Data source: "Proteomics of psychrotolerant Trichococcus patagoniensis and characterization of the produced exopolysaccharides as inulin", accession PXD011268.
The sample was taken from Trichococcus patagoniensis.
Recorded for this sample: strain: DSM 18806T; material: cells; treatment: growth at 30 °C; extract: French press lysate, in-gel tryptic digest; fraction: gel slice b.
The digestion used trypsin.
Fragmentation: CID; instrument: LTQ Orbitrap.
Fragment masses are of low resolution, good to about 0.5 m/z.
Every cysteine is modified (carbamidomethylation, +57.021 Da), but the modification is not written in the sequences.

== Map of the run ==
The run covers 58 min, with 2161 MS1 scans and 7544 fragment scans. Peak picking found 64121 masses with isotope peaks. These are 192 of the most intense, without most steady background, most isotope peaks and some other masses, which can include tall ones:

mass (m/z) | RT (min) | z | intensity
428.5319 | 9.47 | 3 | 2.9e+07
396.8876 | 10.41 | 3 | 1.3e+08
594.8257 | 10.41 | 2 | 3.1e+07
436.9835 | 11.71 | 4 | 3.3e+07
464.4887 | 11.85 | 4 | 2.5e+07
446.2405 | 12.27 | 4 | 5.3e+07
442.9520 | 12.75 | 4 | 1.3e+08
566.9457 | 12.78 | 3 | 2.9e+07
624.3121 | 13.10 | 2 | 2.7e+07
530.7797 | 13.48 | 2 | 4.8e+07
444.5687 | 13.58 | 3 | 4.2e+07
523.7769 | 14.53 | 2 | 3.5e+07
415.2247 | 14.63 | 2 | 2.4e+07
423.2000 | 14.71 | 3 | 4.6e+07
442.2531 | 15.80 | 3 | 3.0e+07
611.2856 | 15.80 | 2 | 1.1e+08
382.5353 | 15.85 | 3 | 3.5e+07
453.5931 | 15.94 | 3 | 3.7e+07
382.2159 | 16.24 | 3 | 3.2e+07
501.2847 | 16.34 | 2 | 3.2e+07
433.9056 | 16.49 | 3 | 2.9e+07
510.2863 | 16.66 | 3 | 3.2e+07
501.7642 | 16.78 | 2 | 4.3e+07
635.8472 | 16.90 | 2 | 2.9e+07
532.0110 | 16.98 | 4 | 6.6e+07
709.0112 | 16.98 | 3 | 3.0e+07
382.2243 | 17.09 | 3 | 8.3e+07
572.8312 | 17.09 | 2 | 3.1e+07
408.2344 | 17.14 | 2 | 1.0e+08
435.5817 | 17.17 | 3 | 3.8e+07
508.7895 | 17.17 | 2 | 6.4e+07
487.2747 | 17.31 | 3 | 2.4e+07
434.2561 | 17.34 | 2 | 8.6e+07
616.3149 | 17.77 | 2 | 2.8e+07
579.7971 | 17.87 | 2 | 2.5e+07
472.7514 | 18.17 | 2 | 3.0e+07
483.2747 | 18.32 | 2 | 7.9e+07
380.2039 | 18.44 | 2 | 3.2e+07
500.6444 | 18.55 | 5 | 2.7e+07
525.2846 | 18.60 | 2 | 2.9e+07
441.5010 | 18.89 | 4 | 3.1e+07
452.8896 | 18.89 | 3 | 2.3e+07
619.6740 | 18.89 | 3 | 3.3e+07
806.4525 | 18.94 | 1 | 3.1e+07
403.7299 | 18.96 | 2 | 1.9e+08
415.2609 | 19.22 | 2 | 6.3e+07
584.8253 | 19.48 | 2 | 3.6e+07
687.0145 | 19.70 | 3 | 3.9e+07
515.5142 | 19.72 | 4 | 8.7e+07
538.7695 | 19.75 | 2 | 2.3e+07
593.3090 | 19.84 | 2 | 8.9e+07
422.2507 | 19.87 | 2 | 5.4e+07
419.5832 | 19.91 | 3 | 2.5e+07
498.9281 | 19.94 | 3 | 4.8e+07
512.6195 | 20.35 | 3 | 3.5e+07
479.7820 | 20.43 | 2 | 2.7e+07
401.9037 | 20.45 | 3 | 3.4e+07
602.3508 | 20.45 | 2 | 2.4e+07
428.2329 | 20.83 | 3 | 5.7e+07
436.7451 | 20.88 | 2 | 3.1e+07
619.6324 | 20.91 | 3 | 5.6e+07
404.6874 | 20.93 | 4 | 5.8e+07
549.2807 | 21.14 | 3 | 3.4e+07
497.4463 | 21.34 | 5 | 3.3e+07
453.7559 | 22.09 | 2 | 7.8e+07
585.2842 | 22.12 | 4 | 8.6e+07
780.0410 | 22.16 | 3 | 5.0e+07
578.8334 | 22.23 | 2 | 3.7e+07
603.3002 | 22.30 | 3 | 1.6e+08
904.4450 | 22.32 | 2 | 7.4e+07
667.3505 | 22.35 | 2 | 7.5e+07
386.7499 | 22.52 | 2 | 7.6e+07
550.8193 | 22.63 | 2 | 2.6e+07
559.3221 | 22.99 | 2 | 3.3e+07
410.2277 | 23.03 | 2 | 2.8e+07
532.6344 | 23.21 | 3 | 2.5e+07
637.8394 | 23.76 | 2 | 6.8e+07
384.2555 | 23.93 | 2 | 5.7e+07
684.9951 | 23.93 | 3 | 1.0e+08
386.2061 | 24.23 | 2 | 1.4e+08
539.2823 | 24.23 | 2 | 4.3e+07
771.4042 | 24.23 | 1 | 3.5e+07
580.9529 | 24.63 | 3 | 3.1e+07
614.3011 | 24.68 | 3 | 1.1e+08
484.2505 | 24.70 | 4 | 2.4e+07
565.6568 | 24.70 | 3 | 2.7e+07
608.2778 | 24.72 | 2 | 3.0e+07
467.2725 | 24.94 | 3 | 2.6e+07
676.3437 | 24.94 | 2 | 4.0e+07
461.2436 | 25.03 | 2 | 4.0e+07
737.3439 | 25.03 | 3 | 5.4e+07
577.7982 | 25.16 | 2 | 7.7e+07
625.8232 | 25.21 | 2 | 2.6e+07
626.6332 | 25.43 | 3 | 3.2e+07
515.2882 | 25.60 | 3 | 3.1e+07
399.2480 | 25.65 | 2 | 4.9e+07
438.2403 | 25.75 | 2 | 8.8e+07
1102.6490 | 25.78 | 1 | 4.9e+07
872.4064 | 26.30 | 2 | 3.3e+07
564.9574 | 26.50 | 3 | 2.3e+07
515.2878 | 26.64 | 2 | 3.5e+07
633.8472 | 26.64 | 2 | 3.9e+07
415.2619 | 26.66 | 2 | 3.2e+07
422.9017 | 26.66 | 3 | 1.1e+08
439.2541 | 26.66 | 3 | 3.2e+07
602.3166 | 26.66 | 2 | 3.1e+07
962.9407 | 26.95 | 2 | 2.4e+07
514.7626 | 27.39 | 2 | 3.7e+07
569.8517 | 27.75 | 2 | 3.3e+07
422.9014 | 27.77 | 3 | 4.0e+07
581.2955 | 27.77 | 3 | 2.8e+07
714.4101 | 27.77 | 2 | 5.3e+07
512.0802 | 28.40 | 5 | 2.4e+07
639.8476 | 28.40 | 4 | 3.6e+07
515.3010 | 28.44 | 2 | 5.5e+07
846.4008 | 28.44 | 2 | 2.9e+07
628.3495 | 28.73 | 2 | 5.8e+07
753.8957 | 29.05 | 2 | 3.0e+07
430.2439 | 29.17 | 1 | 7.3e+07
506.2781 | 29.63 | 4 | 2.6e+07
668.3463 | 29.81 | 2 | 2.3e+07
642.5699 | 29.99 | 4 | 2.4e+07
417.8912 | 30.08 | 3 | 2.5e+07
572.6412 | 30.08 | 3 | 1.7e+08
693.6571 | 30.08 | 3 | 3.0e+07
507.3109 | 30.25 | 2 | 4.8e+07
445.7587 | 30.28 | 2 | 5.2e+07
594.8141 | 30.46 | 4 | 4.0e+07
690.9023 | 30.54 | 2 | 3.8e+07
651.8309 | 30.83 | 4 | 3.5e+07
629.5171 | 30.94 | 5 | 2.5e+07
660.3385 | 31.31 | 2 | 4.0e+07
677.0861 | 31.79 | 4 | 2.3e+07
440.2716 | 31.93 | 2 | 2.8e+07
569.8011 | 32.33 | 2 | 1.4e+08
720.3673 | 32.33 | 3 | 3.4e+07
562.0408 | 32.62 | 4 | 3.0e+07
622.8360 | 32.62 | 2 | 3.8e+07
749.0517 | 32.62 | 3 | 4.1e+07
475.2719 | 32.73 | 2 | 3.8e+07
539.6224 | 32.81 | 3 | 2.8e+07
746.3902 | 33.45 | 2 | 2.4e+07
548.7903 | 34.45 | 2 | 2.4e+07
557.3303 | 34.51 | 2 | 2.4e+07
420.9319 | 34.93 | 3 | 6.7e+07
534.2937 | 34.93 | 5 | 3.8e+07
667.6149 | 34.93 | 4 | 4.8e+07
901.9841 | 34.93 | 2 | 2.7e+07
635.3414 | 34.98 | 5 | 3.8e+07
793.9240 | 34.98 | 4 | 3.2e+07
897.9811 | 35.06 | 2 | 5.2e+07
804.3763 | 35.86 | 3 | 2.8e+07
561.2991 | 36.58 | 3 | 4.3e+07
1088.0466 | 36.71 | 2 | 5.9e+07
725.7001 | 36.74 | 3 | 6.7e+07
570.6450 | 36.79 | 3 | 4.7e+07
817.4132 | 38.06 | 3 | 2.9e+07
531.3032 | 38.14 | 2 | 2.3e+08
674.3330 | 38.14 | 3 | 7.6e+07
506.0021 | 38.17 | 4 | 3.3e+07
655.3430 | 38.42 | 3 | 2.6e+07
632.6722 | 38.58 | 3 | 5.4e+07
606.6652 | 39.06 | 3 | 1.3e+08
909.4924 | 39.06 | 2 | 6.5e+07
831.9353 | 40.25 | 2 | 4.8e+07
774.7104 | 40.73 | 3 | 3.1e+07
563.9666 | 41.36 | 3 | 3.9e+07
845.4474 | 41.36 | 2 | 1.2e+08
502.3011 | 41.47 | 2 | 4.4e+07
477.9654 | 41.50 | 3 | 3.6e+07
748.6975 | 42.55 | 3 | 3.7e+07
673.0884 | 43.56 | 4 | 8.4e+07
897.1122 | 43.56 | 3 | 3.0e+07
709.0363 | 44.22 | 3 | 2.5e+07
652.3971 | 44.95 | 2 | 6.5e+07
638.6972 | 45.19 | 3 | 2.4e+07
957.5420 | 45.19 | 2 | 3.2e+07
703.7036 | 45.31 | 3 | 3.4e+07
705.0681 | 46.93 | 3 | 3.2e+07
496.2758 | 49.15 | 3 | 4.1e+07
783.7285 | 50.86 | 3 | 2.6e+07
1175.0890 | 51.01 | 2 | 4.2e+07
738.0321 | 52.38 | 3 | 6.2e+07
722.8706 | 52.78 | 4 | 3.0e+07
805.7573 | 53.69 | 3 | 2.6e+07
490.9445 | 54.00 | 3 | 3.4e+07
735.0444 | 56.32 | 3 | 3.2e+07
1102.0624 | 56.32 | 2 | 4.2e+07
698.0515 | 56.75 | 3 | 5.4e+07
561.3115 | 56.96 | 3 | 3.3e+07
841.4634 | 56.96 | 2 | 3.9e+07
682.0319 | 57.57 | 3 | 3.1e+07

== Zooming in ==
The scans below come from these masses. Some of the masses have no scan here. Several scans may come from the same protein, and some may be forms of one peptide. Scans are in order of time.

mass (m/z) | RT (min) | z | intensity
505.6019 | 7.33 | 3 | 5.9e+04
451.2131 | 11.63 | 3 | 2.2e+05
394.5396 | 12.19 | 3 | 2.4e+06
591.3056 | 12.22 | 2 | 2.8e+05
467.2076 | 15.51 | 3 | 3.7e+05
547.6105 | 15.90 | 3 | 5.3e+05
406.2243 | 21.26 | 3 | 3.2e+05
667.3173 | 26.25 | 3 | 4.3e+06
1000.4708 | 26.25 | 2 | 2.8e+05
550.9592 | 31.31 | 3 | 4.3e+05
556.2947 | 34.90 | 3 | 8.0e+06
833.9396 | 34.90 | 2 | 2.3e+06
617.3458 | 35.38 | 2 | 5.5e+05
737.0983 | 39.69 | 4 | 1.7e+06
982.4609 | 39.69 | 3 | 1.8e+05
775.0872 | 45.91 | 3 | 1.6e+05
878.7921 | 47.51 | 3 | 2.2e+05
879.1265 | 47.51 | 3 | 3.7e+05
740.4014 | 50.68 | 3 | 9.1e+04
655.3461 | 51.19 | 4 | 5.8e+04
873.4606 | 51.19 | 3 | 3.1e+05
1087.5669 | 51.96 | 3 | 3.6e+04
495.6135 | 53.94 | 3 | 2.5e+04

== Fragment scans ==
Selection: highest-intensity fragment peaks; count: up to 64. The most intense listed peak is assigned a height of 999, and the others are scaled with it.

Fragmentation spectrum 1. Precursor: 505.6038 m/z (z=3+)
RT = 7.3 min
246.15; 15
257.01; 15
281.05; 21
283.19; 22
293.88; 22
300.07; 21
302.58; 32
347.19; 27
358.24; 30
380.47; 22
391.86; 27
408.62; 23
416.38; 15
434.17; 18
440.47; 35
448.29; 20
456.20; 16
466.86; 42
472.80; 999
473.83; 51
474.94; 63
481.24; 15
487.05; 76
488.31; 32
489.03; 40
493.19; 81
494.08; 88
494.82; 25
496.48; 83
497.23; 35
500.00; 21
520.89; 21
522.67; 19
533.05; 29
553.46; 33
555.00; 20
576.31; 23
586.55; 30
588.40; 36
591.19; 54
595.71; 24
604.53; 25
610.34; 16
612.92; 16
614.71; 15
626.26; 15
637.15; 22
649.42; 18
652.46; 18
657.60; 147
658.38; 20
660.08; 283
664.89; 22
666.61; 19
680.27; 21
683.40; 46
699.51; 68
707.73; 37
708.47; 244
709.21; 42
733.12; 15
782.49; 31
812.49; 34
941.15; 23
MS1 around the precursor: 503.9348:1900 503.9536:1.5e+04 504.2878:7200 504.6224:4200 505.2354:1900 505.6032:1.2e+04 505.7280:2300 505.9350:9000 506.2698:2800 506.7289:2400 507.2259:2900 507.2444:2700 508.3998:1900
Potential peptides:
1. VPVNRTDEEKTAR, probability 99%
Labelled peaks:
y3	347.19
b7++	391.86
y12+++	472.80
b9++	520.89
y9++	553.46
y11++	660.08
y12++	708.47
b7	782.49

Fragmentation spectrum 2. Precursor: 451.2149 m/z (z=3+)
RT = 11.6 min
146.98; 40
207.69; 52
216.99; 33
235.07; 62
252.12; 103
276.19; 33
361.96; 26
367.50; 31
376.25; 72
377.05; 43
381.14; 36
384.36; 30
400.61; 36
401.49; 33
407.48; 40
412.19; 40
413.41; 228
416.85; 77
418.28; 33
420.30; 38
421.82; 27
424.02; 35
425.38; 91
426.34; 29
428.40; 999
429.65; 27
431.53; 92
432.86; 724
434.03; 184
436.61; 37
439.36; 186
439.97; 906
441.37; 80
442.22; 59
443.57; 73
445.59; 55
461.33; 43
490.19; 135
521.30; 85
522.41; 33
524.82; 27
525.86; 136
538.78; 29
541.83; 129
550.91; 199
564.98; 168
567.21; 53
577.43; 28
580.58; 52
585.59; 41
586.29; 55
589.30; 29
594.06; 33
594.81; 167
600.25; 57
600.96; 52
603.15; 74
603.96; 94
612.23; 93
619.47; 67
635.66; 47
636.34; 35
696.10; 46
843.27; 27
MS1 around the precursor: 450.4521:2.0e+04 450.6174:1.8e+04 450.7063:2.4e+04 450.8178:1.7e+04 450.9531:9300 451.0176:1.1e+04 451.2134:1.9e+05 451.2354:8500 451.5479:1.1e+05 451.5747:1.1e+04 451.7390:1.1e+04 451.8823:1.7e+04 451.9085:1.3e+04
Potential peptides:
1. NHEKFEQYEK, probability 99%
Labelled peaks:
y1	146.98
b2	252.12
y2	276.19
b3	381.14
y9+++ or y6-H2O++	413.41
y3	439.36
b8++	538.78
y8-H2O++	541.83
y8++	550.91
y4	567.21
y9++	619.47
y6	843.27

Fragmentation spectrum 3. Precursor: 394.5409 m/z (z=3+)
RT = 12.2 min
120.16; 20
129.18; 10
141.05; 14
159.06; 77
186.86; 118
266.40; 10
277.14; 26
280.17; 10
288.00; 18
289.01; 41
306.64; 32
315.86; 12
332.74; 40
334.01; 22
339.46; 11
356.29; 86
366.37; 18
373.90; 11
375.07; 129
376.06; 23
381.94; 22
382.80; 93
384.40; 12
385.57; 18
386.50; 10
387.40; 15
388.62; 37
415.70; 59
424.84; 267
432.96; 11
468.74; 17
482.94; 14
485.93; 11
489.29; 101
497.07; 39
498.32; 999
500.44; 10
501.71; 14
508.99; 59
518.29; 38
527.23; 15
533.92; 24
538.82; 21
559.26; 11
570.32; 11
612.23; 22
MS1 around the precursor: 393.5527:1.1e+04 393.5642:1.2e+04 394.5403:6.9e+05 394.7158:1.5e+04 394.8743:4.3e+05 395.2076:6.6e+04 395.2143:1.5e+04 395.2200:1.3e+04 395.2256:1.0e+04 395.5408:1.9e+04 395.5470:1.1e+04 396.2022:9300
Potential peptides:
1. DAFVHTHGAVK, probability 99%
Labelled peaks:
Imm-F	120.16
b2	186.86
y6++	306.64
b3	334.01
y10+++ or y4-H2O	356.29
y7++	375.07
precursor-H2O+++	388.62
y8++	424.84
y9-H2O++	489.29
y9++	498.32
b10++	518.29
y10++	533.92
y6	612.23

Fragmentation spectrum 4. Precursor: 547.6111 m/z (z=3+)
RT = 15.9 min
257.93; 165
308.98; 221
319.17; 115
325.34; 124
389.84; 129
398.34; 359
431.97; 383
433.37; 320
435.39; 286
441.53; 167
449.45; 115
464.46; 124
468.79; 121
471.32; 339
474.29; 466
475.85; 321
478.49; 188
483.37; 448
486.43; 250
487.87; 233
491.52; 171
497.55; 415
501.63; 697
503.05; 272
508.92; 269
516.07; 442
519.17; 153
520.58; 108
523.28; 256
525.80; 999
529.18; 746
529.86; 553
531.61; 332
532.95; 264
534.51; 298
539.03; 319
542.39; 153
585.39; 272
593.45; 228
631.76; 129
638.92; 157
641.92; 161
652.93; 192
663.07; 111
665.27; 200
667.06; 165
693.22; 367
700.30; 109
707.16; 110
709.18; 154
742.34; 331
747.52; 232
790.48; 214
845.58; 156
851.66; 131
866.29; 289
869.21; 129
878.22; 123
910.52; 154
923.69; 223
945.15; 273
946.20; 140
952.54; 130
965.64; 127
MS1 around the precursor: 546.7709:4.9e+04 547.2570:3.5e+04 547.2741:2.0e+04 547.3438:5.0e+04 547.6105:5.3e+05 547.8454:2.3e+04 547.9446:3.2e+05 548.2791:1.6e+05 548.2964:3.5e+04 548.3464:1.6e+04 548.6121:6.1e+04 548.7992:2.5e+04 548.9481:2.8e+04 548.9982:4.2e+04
Potential peptides: not identified

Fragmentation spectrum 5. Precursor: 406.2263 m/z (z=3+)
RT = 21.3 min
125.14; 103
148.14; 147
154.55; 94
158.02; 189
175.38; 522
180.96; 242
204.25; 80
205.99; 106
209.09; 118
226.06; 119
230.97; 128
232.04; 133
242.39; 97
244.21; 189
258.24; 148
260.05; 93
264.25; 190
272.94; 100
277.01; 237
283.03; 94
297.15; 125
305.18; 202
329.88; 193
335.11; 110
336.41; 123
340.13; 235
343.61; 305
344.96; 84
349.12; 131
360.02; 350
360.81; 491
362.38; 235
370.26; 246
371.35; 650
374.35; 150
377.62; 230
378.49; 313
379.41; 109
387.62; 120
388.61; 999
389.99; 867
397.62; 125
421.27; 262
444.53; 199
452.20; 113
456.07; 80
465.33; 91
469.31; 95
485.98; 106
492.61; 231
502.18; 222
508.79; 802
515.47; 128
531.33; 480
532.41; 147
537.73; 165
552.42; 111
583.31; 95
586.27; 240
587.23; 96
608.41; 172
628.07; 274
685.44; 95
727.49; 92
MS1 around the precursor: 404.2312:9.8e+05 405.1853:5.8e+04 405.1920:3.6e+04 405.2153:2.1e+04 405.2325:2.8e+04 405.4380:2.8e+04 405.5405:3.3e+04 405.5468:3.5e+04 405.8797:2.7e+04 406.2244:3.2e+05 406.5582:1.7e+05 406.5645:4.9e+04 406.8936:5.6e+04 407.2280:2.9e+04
Potential peptides: no peptide assigned

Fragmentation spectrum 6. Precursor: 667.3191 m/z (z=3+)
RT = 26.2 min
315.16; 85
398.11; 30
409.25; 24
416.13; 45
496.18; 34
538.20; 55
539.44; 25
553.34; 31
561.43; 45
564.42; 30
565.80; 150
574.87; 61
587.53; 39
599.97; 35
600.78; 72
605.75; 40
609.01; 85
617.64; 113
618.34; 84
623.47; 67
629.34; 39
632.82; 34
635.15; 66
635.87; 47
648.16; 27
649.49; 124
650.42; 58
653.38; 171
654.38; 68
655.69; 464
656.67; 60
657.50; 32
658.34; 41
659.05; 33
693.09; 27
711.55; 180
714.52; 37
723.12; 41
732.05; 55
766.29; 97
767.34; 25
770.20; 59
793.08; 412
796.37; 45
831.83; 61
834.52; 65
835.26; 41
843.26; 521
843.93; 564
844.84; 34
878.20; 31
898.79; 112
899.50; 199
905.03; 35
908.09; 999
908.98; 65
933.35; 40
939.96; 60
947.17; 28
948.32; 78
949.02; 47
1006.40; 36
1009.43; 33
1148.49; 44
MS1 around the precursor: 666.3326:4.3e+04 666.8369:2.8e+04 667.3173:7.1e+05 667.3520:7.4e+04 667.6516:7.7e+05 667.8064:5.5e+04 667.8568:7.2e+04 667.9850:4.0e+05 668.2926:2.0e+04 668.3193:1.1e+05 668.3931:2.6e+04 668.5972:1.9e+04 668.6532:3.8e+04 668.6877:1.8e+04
Potential peptides:
1. NAETYNGKLNELDEAYR, probability 99%
Labelled peaks:
b3	315.16
y3	409.25
b4	416.13
y4	538.20
b11-H2O++	609.01
b11++ or y10-NH3++	617.64
y5	653.38
y12++	711.55
y6	766.29
y6 iso1	767.34
y13++	793.08
b14++	796.37
y14++	843.26
y15++	908.09
y8	1009.43

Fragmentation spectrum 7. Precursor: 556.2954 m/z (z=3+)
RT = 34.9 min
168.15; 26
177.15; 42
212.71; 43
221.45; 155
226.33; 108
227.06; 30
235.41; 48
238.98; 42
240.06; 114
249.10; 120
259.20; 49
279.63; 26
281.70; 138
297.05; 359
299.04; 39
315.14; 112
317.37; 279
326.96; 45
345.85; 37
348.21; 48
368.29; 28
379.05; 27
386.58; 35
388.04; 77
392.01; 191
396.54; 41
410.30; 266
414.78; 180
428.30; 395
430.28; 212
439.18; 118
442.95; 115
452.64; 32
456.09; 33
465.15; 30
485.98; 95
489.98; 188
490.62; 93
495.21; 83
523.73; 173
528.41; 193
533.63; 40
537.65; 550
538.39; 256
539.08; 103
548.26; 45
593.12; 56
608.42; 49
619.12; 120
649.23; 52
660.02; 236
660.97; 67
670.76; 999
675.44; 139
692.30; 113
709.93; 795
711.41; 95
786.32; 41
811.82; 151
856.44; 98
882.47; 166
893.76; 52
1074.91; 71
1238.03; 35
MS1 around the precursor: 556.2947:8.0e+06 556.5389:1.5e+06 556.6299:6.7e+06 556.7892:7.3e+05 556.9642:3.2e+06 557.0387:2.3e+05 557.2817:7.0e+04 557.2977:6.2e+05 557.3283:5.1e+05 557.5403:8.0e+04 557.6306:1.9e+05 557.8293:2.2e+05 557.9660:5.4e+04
Potential peptides:
1. TFVTQHAAFAYLAAR, probability 99%
Labelled peaks:
b2	249.10
y5++	297.05
y3	317.37
b3	348.21
y4	430.28
b10++	537.65
b11++	619.12
y13++	709.93
b13++	711.41
b8	856.44
y8	882.47

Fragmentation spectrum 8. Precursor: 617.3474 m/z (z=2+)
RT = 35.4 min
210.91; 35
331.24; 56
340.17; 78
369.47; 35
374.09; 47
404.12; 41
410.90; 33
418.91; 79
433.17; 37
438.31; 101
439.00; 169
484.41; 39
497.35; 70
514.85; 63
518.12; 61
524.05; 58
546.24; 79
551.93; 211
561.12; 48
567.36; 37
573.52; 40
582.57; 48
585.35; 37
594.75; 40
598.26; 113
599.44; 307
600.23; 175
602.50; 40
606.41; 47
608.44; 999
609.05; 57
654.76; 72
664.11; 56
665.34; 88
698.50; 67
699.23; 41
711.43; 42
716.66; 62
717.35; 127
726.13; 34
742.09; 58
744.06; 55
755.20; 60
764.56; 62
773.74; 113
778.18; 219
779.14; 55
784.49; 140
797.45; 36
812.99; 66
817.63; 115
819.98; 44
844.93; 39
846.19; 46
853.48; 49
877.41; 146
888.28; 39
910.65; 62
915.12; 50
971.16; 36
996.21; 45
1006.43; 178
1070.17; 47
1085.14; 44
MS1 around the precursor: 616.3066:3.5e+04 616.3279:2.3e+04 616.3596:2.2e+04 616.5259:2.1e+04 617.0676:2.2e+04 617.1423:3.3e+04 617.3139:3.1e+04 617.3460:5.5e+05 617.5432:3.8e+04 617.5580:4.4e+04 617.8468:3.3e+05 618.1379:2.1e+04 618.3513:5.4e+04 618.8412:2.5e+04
Potential peptides:
1. QVEVIFGNLSK, probability 99%
Labelled peaks:
b2-NH3	210.91
b3-NH3	340.17
b4-H2O	438.31
b4-NH3 or y8++	439.00
y5	518.12
precursor-H2O++	608.44
y6	665.34
b6-NH3	699.23
y7	778.18
y7 iso1	779.14
y8	877.41
y9	1006.43

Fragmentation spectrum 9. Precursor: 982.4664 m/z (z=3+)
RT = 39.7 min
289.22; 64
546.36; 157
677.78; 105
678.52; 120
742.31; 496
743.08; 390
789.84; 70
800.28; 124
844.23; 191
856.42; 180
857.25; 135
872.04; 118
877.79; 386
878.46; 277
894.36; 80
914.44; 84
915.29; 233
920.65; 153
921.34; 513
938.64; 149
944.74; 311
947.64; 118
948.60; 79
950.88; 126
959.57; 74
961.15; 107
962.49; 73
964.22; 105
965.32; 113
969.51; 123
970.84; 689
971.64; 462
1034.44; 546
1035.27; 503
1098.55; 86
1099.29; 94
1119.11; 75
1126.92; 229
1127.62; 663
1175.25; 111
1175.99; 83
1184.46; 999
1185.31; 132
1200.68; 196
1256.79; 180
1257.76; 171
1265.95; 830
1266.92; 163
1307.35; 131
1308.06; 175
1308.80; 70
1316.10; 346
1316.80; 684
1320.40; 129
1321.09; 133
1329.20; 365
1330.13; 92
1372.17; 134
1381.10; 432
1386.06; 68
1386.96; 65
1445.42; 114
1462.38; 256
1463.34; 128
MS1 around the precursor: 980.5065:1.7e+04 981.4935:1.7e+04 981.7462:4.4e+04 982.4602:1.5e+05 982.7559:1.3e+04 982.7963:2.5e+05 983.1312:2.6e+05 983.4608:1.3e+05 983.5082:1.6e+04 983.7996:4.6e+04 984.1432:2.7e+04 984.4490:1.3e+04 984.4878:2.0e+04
Relative to scan 6, this peptide measures about 945.44 Da heavier. Shifted by that mass, divided by the ion's charge: scan 6's y12++ to 1184.46 (y21++ here), y13++ to 1265.95 (y22++ here), y14++ to 1316.10 (y23++ here), y15++ to 1381.10 (y24++ here).
Potential peptides:
1. NAETYNGKLNELDEAYRAAFEGAENR, probability 99%
Labelled peaks:
y2	289.22
y5	546.36
y12++	677.78
y13++	742.31
y21+++	789.84
y14++	800.28
y22+++	844.23
y15++	856.42
y23+++	877.79
b8	878.46
y16++	921.34
y25+++	944.74
y9	964.22
y18++	1034.44
y19++	1098.55
y20++ or b20-H2O++	1126.92
y21-H2O++	1175.25
y21++	1184.46
b21++	1200.68
y22++	1265.95
y23-H2O++	1307.35
y23++	1316.10
b24++	1329.20
y24++	1381.10
b25++	1386.06

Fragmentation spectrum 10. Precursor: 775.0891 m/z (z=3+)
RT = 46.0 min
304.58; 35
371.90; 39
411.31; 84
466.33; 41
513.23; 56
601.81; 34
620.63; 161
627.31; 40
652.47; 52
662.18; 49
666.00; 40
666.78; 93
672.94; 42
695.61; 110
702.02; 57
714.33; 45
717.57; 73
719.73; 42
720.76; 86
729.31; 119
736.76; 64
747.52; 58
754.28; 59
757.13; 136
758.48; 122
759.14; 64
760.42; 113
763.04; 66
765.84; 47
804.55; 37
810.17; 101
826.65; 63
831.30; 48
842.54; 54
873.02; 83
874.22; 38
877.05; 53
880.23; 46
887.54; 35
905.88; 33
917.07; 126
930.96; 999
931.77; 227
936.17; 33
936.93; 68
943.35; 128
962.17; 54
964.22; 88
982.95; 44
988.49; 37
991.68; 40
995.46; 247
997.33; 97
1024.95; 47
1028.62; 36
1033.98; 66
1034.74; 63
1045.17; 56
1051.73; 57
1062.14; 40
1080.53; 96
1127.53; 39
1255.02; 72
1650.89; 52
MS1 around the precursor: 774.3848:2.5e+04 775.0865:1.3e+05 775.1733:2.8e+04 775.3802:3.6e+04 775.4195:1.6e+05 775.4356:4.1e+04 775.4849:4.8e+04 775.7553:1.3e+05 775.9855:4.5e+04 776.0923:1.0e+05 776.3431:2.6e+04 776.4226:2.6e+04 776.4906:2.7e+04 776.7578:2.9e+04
Potential peptides:
1. YGIEPLITLSHYETPLHLAR, probability 99%
Labelled peaks:
y19+++	720.76
a7	758.48
b13++	759.14
y13-H2O++	760.42
b8	887.54
y16++	930.96
b17++	982.95
y17++	995.46
y19++	1080.53
y14	1650.89

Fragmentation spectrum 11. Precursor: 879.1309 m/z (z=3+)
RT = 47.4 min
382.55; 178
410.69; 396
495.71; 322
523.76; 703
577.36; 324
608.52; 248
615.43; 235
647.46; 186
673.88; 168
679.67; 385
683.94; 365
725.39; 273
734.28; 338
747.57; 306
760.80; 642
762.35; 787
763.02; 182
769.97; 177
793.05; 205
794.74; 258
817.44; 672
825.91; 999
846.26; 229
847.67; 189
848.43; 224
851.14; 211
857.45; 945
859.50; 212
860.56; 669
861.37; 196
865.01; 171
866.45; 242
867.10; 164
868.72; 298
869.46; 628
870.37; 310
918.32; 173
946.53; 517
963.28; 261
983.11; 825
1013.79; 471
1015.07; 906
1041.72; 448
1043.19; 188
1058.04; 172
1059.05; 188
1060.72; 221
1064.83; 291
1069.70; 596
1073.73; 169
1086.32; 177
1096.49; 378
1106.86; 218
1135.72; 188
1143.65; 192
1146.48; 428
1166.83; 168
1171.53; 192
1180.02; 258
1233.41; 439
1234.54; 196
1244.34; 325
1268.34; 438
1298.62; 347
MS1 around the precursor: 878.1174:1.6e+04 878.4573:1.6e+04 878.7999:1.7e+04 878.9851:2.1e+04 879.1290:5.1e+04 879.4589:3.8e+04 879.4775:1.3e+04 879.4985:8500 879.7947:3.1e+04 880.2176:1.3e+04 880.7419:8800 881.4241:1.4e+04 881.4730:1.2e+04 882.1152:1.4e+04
Potential peptides:
1. INHNLTNSLM[Oxidation]LVTALNPYIGYEK as its M+1 isotope, probability 98%
Labelled peaks:
b12++	683.94
b13-H2O++	725.39
b13++	734.28
b14++	769.97
y7	869.46
y7 iso1	870.37
y8	983.11
b18++	1013.79
y9	1096.49
y20++	1135.72
b21++	1180.02
b22++	1244.34
y11	1268.34

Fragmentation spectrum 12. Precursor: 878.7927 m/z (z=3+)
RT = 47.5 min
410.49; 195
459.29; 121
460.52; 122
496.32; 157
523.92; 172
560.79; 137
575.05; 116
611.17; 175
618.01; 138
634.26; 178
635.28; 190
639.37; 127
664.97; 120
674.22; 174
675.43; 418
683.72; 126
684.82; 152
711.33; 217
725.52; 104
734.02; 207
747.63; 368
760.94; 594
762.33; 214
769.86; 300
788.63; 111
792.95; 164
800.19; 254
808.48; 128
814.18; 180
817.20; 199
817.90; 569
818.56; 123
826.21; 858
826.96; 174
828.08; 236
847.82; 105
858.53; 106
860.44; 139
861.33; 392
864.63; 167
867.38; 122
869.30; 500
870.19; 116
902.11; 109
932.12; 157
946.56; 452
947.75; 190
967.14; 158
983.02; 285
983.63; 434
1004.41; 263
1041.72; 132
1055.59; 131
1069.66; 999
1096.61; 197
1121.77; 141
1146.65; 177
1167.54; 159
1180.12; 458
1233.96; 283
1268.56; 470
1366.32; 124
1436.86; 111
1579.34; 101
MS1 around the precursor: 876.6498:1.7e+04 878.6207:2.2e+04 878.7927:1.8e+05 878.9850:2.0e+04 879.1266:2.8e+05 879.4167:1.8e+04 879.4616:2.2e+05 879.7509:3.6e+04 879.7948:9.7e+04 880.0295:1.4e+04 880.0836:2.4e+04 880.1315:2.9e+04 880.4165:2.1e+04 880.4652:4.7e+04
Potential peptides:
1. INHNLTNSLM[Oxidation]LVTALNPYIGYEK, probability 90%
Labelled peaks:
y4	496.32
b11++	634.26
y11++	635.28
b12++	683.72
y12++	684.82
b13-H2O++	725.52
b14-H2O++	760.94
b14++	769.86
b15++	826.21
y7	869.30
y7 iso1	870.19
b17++	932.12
y8	983.63
b18-H2O++	1004.41
y19-H2O++ or b19++	1069.66
y9	1096.61
y10	1167.54
b21++	1180.12
y11	1268.56

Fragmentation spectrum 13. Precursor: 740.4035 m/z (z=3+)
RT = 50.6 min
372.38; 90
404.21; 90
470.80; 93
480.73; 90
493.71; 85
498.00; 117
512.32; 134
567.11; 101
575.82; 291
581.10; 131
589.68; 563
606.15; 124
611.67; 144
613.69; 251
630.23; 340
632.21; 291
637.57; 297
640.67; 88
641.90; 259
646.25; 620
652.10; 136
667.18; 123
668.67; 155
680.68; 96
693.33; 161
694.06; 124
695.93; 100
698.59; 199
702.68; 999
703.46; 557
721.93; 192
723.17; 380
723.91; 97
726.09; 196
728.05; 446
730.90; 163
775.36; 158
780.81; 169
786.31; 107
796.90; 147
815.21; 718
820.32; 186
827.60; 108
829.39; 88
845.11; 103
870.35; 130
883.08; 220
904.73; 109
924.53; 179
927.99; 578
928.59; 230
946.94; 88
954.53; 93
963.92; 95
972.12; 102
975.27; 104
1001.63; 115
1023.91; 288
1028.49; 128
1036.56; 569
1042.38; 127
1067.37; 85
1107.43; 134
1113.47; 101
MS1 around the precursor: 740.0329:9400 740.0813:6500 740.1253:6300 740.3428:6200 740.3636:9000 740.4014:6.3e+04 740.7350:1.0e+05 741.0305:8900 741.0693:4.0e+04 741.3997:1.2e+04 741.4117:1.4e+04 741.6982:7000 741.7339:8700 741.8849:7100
Potential peptides:
1. AQFLVASHNPLLLSSEFFAK, probability 90%
Labelled peaks:
b11++	589.68
b6	630.23
b12++	646.25
b13++	702.68
y6	728.05
y7	815.21
b17++	927.99
b18++ or y18-H2O++	1001.63

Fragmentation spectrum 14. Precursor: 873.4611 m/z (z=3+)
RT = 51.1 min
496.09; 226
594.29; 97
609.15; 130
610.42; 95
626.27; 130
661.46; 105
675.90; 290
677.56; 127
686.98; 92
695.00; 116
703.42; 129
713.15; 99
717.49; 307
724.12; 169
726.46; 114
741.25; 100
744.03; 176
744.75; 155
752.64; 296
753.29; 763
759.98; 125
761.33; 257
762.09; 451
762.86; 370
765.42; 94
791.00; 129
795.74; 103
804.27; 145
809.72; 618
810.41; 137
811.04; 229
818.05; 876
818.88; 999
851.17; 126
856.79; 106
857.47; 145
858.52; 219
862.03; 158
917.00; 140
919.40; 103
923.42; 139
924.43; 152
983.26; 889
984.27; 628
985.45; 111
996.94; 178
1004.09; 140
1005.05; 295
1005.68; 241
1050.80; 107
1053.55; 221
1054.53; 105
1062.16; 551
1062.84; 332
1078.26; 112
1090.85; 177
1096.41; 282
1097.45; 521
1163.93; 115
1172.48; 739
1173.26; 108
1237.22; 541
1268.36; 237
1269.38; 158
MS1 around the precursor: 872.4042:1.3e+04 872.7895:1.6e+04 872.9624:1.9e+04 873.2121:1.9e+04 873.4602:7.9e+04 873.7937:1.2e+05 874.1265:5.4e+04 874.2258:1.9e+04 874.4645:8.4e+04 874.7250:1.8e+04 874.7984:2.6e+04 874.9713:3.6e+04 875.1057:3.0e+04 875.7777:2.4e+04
Compared with scan 12, the neutral mass is about 15.99 Da lighter. The peaks in common include that scan's y4, y8, y9 and y11. Moved by the same mass, divided by the ion's charge: scan 12's b14++ to 762.09, b21++ to 1172.48.
Potential peptides:
1. INHNLTNSLMLVTALNPYIGYEK, probability 99%
Labelled peaks:
y4	496.09
y5	609.15
b13++	726.46
b14++	762.09
b15++	818.88
y8	983.26
y8 iso1	984.27
b19++	1062.16
y9	1096.41
b21++	1172.48
y11	1268.36
y11 iso1	1269.38

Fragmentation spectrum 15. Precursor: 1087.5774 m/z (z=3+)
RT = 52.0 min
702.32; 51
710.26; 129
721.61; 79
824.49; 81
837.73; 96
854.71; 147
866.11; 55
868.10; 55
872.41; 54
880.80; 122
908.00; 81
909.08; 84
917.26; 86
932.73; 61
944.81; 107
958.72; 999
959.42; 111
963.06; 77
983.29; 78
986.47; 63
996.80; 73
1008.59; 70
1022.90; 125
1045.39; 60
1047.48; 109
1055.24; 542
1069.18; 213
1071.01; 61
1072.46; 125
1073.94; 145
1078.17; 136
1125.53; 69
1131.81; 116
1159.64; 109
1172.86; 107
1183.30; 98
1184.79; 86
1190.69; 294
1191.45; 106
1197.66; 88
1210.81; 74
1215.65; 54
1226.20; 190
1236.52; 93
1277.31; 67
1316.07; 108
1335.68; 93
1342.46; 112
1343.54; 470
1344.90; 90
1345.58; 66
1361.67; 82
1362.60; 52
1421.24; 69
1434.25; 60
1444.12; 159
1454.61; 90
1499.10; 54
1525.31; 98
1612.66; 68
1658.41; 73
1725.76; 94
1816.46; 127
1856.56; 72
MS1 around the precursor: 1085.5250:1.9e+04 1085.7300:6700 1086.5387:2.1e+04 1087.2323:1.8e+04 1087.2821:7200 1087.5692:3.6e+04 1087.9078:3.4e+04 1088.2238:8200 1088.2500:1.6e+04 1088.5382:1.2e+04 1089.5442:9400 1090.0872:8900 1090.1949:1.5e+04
Potential peptides: no reliable match

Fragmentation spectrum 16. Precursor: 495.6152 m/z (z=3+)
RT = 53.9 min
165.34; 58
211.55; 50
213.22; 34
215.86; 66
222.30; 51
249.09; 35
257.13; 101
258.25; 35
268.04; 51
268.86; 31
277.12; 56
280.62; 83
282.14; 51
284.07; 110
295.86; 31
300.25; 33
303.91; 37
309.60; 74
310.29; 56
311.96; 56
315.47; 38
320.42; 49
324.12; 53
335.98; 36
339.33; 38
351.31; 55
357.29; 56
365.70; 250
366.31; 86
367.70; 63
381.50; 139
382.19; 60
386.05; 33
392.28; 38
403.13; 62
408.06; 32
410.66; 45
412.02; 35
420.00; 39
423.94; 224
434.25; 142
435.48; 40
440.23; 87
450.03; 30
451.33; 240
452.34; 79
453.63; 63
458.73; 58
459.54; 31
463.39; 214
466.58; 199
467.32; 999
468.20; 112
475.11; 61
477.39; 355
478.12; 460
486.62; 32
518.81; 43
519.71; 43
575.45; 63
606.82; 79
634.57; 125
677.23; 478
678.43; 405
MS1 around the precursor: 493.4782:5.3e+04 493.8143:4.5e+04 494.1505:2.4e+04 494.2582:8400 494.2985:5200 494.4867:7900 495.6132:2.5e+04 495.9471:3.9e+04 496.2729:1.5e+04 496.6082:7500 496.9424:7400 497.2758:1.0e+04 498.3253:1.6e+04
Potential peptides: no reliable match

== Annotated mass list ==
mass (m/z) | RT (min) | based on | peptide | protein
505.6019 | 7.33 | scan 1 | VPVNRTDEEKTAR | DGQHR domain-containing protein (A0A2T5IL02)
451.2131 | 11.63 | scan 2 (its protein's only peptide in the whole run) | NHEKFEQYEK | Polyphosphate:AMP phosphotransferase (A0A2T5IL71) (rests on one peptide)
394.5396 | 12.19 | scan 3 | DAFVHTHGAVK | fumC
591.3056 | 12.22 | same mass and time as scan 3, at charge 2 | DAFVHTHGAVK | fumC
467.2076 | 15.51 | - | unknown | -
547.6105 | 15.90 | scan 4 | unknown | -
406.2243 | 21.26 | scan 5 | unknown | -
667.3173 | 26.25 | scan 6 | NAETYNGKLNELDEAYR | Zinc transport system substrate-binding protein (A0A2T5IMP8)
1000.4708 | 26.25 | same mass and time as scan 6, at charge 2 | NAETYNGKLNELDEAYR | Zinc transport system substrate-binding protein (A0A2T5IMP8)
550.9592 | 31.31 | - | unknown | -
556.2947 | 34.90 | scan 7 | TFVTQHAAFAYLAAR | Zinc transport system substrate-binding protein (A0A2T5IMP8)
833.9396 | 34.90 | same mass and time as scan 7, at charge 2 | TFVTQHAAFAYLAAR | Zinc transport system substrate-binding protein (A0A2T5IMP8)
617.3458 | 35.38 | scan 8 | QVEVIFGNLSK | DGQHR domain-containing protein (A0A2T5IL02)
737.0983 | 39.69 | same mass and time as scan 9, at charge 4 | NAETYNGKLNELDEAYRAAFEGAENR | Zinc transport system substrate-binding protein (A0A2T5IMP8)
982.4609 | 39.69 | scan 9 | NAETYNGKLNELDEAYRAAFEGAENR | Zinc transport system substrate-binding protein (A0A2T5IMP8)
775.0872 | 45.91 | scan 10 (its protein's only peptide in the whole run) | YGIEPLITLSHYETPLHLAR | 6-phospho-beta-glucosidase (A0A2T5ICM5) (rests on one peptide)
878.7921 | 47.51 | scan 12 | INHNLTNSLM[Oxidation]LVTALNPYIGYEK | fumC
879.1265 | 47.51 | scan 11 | INHNLTNSLM[Oxidation]LVTALNPYIGYEK as its M+1 isotope | fumC
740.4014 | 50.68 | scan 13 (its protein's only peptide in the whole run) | AQFLVASHNPLLLSSEFFAK | Putative AbiEii toxin of type IV toxin-antitoxin system (A0A2T5IQ31) (rests on one peptide)
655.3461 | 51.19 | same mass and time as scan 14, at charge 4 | INHNLTNSLMLVTALNPYIGYEK | fumC
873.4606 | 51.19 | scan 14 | INHNLTNSLMLVTALNPYIGYEK | fumC
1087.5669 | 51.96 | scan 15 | unknown | -
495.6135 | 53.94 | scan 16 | unknown | -

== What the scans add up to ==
- Scans 1 and 8: 2 peptides of DGQHR domain-containing protein (C8U37_10871, A0A2T5IL02). These scans cover residues 165-175 and 311-323 of its 397 residues.
- Scans 3, 11, 12 and 14: 2 peptides of Fumarate hydratase class II (fumC, A0A2T5I976). These scans cover residues 265-275 and 391-413 of its 453 residues.
- Scans 6, 7 and 9: 3 peptides of Zinc transport system substrate-binding protein (C8U37_1051, A0A2T5IMP8). These scans cover residues 187-227 of its 322 residues.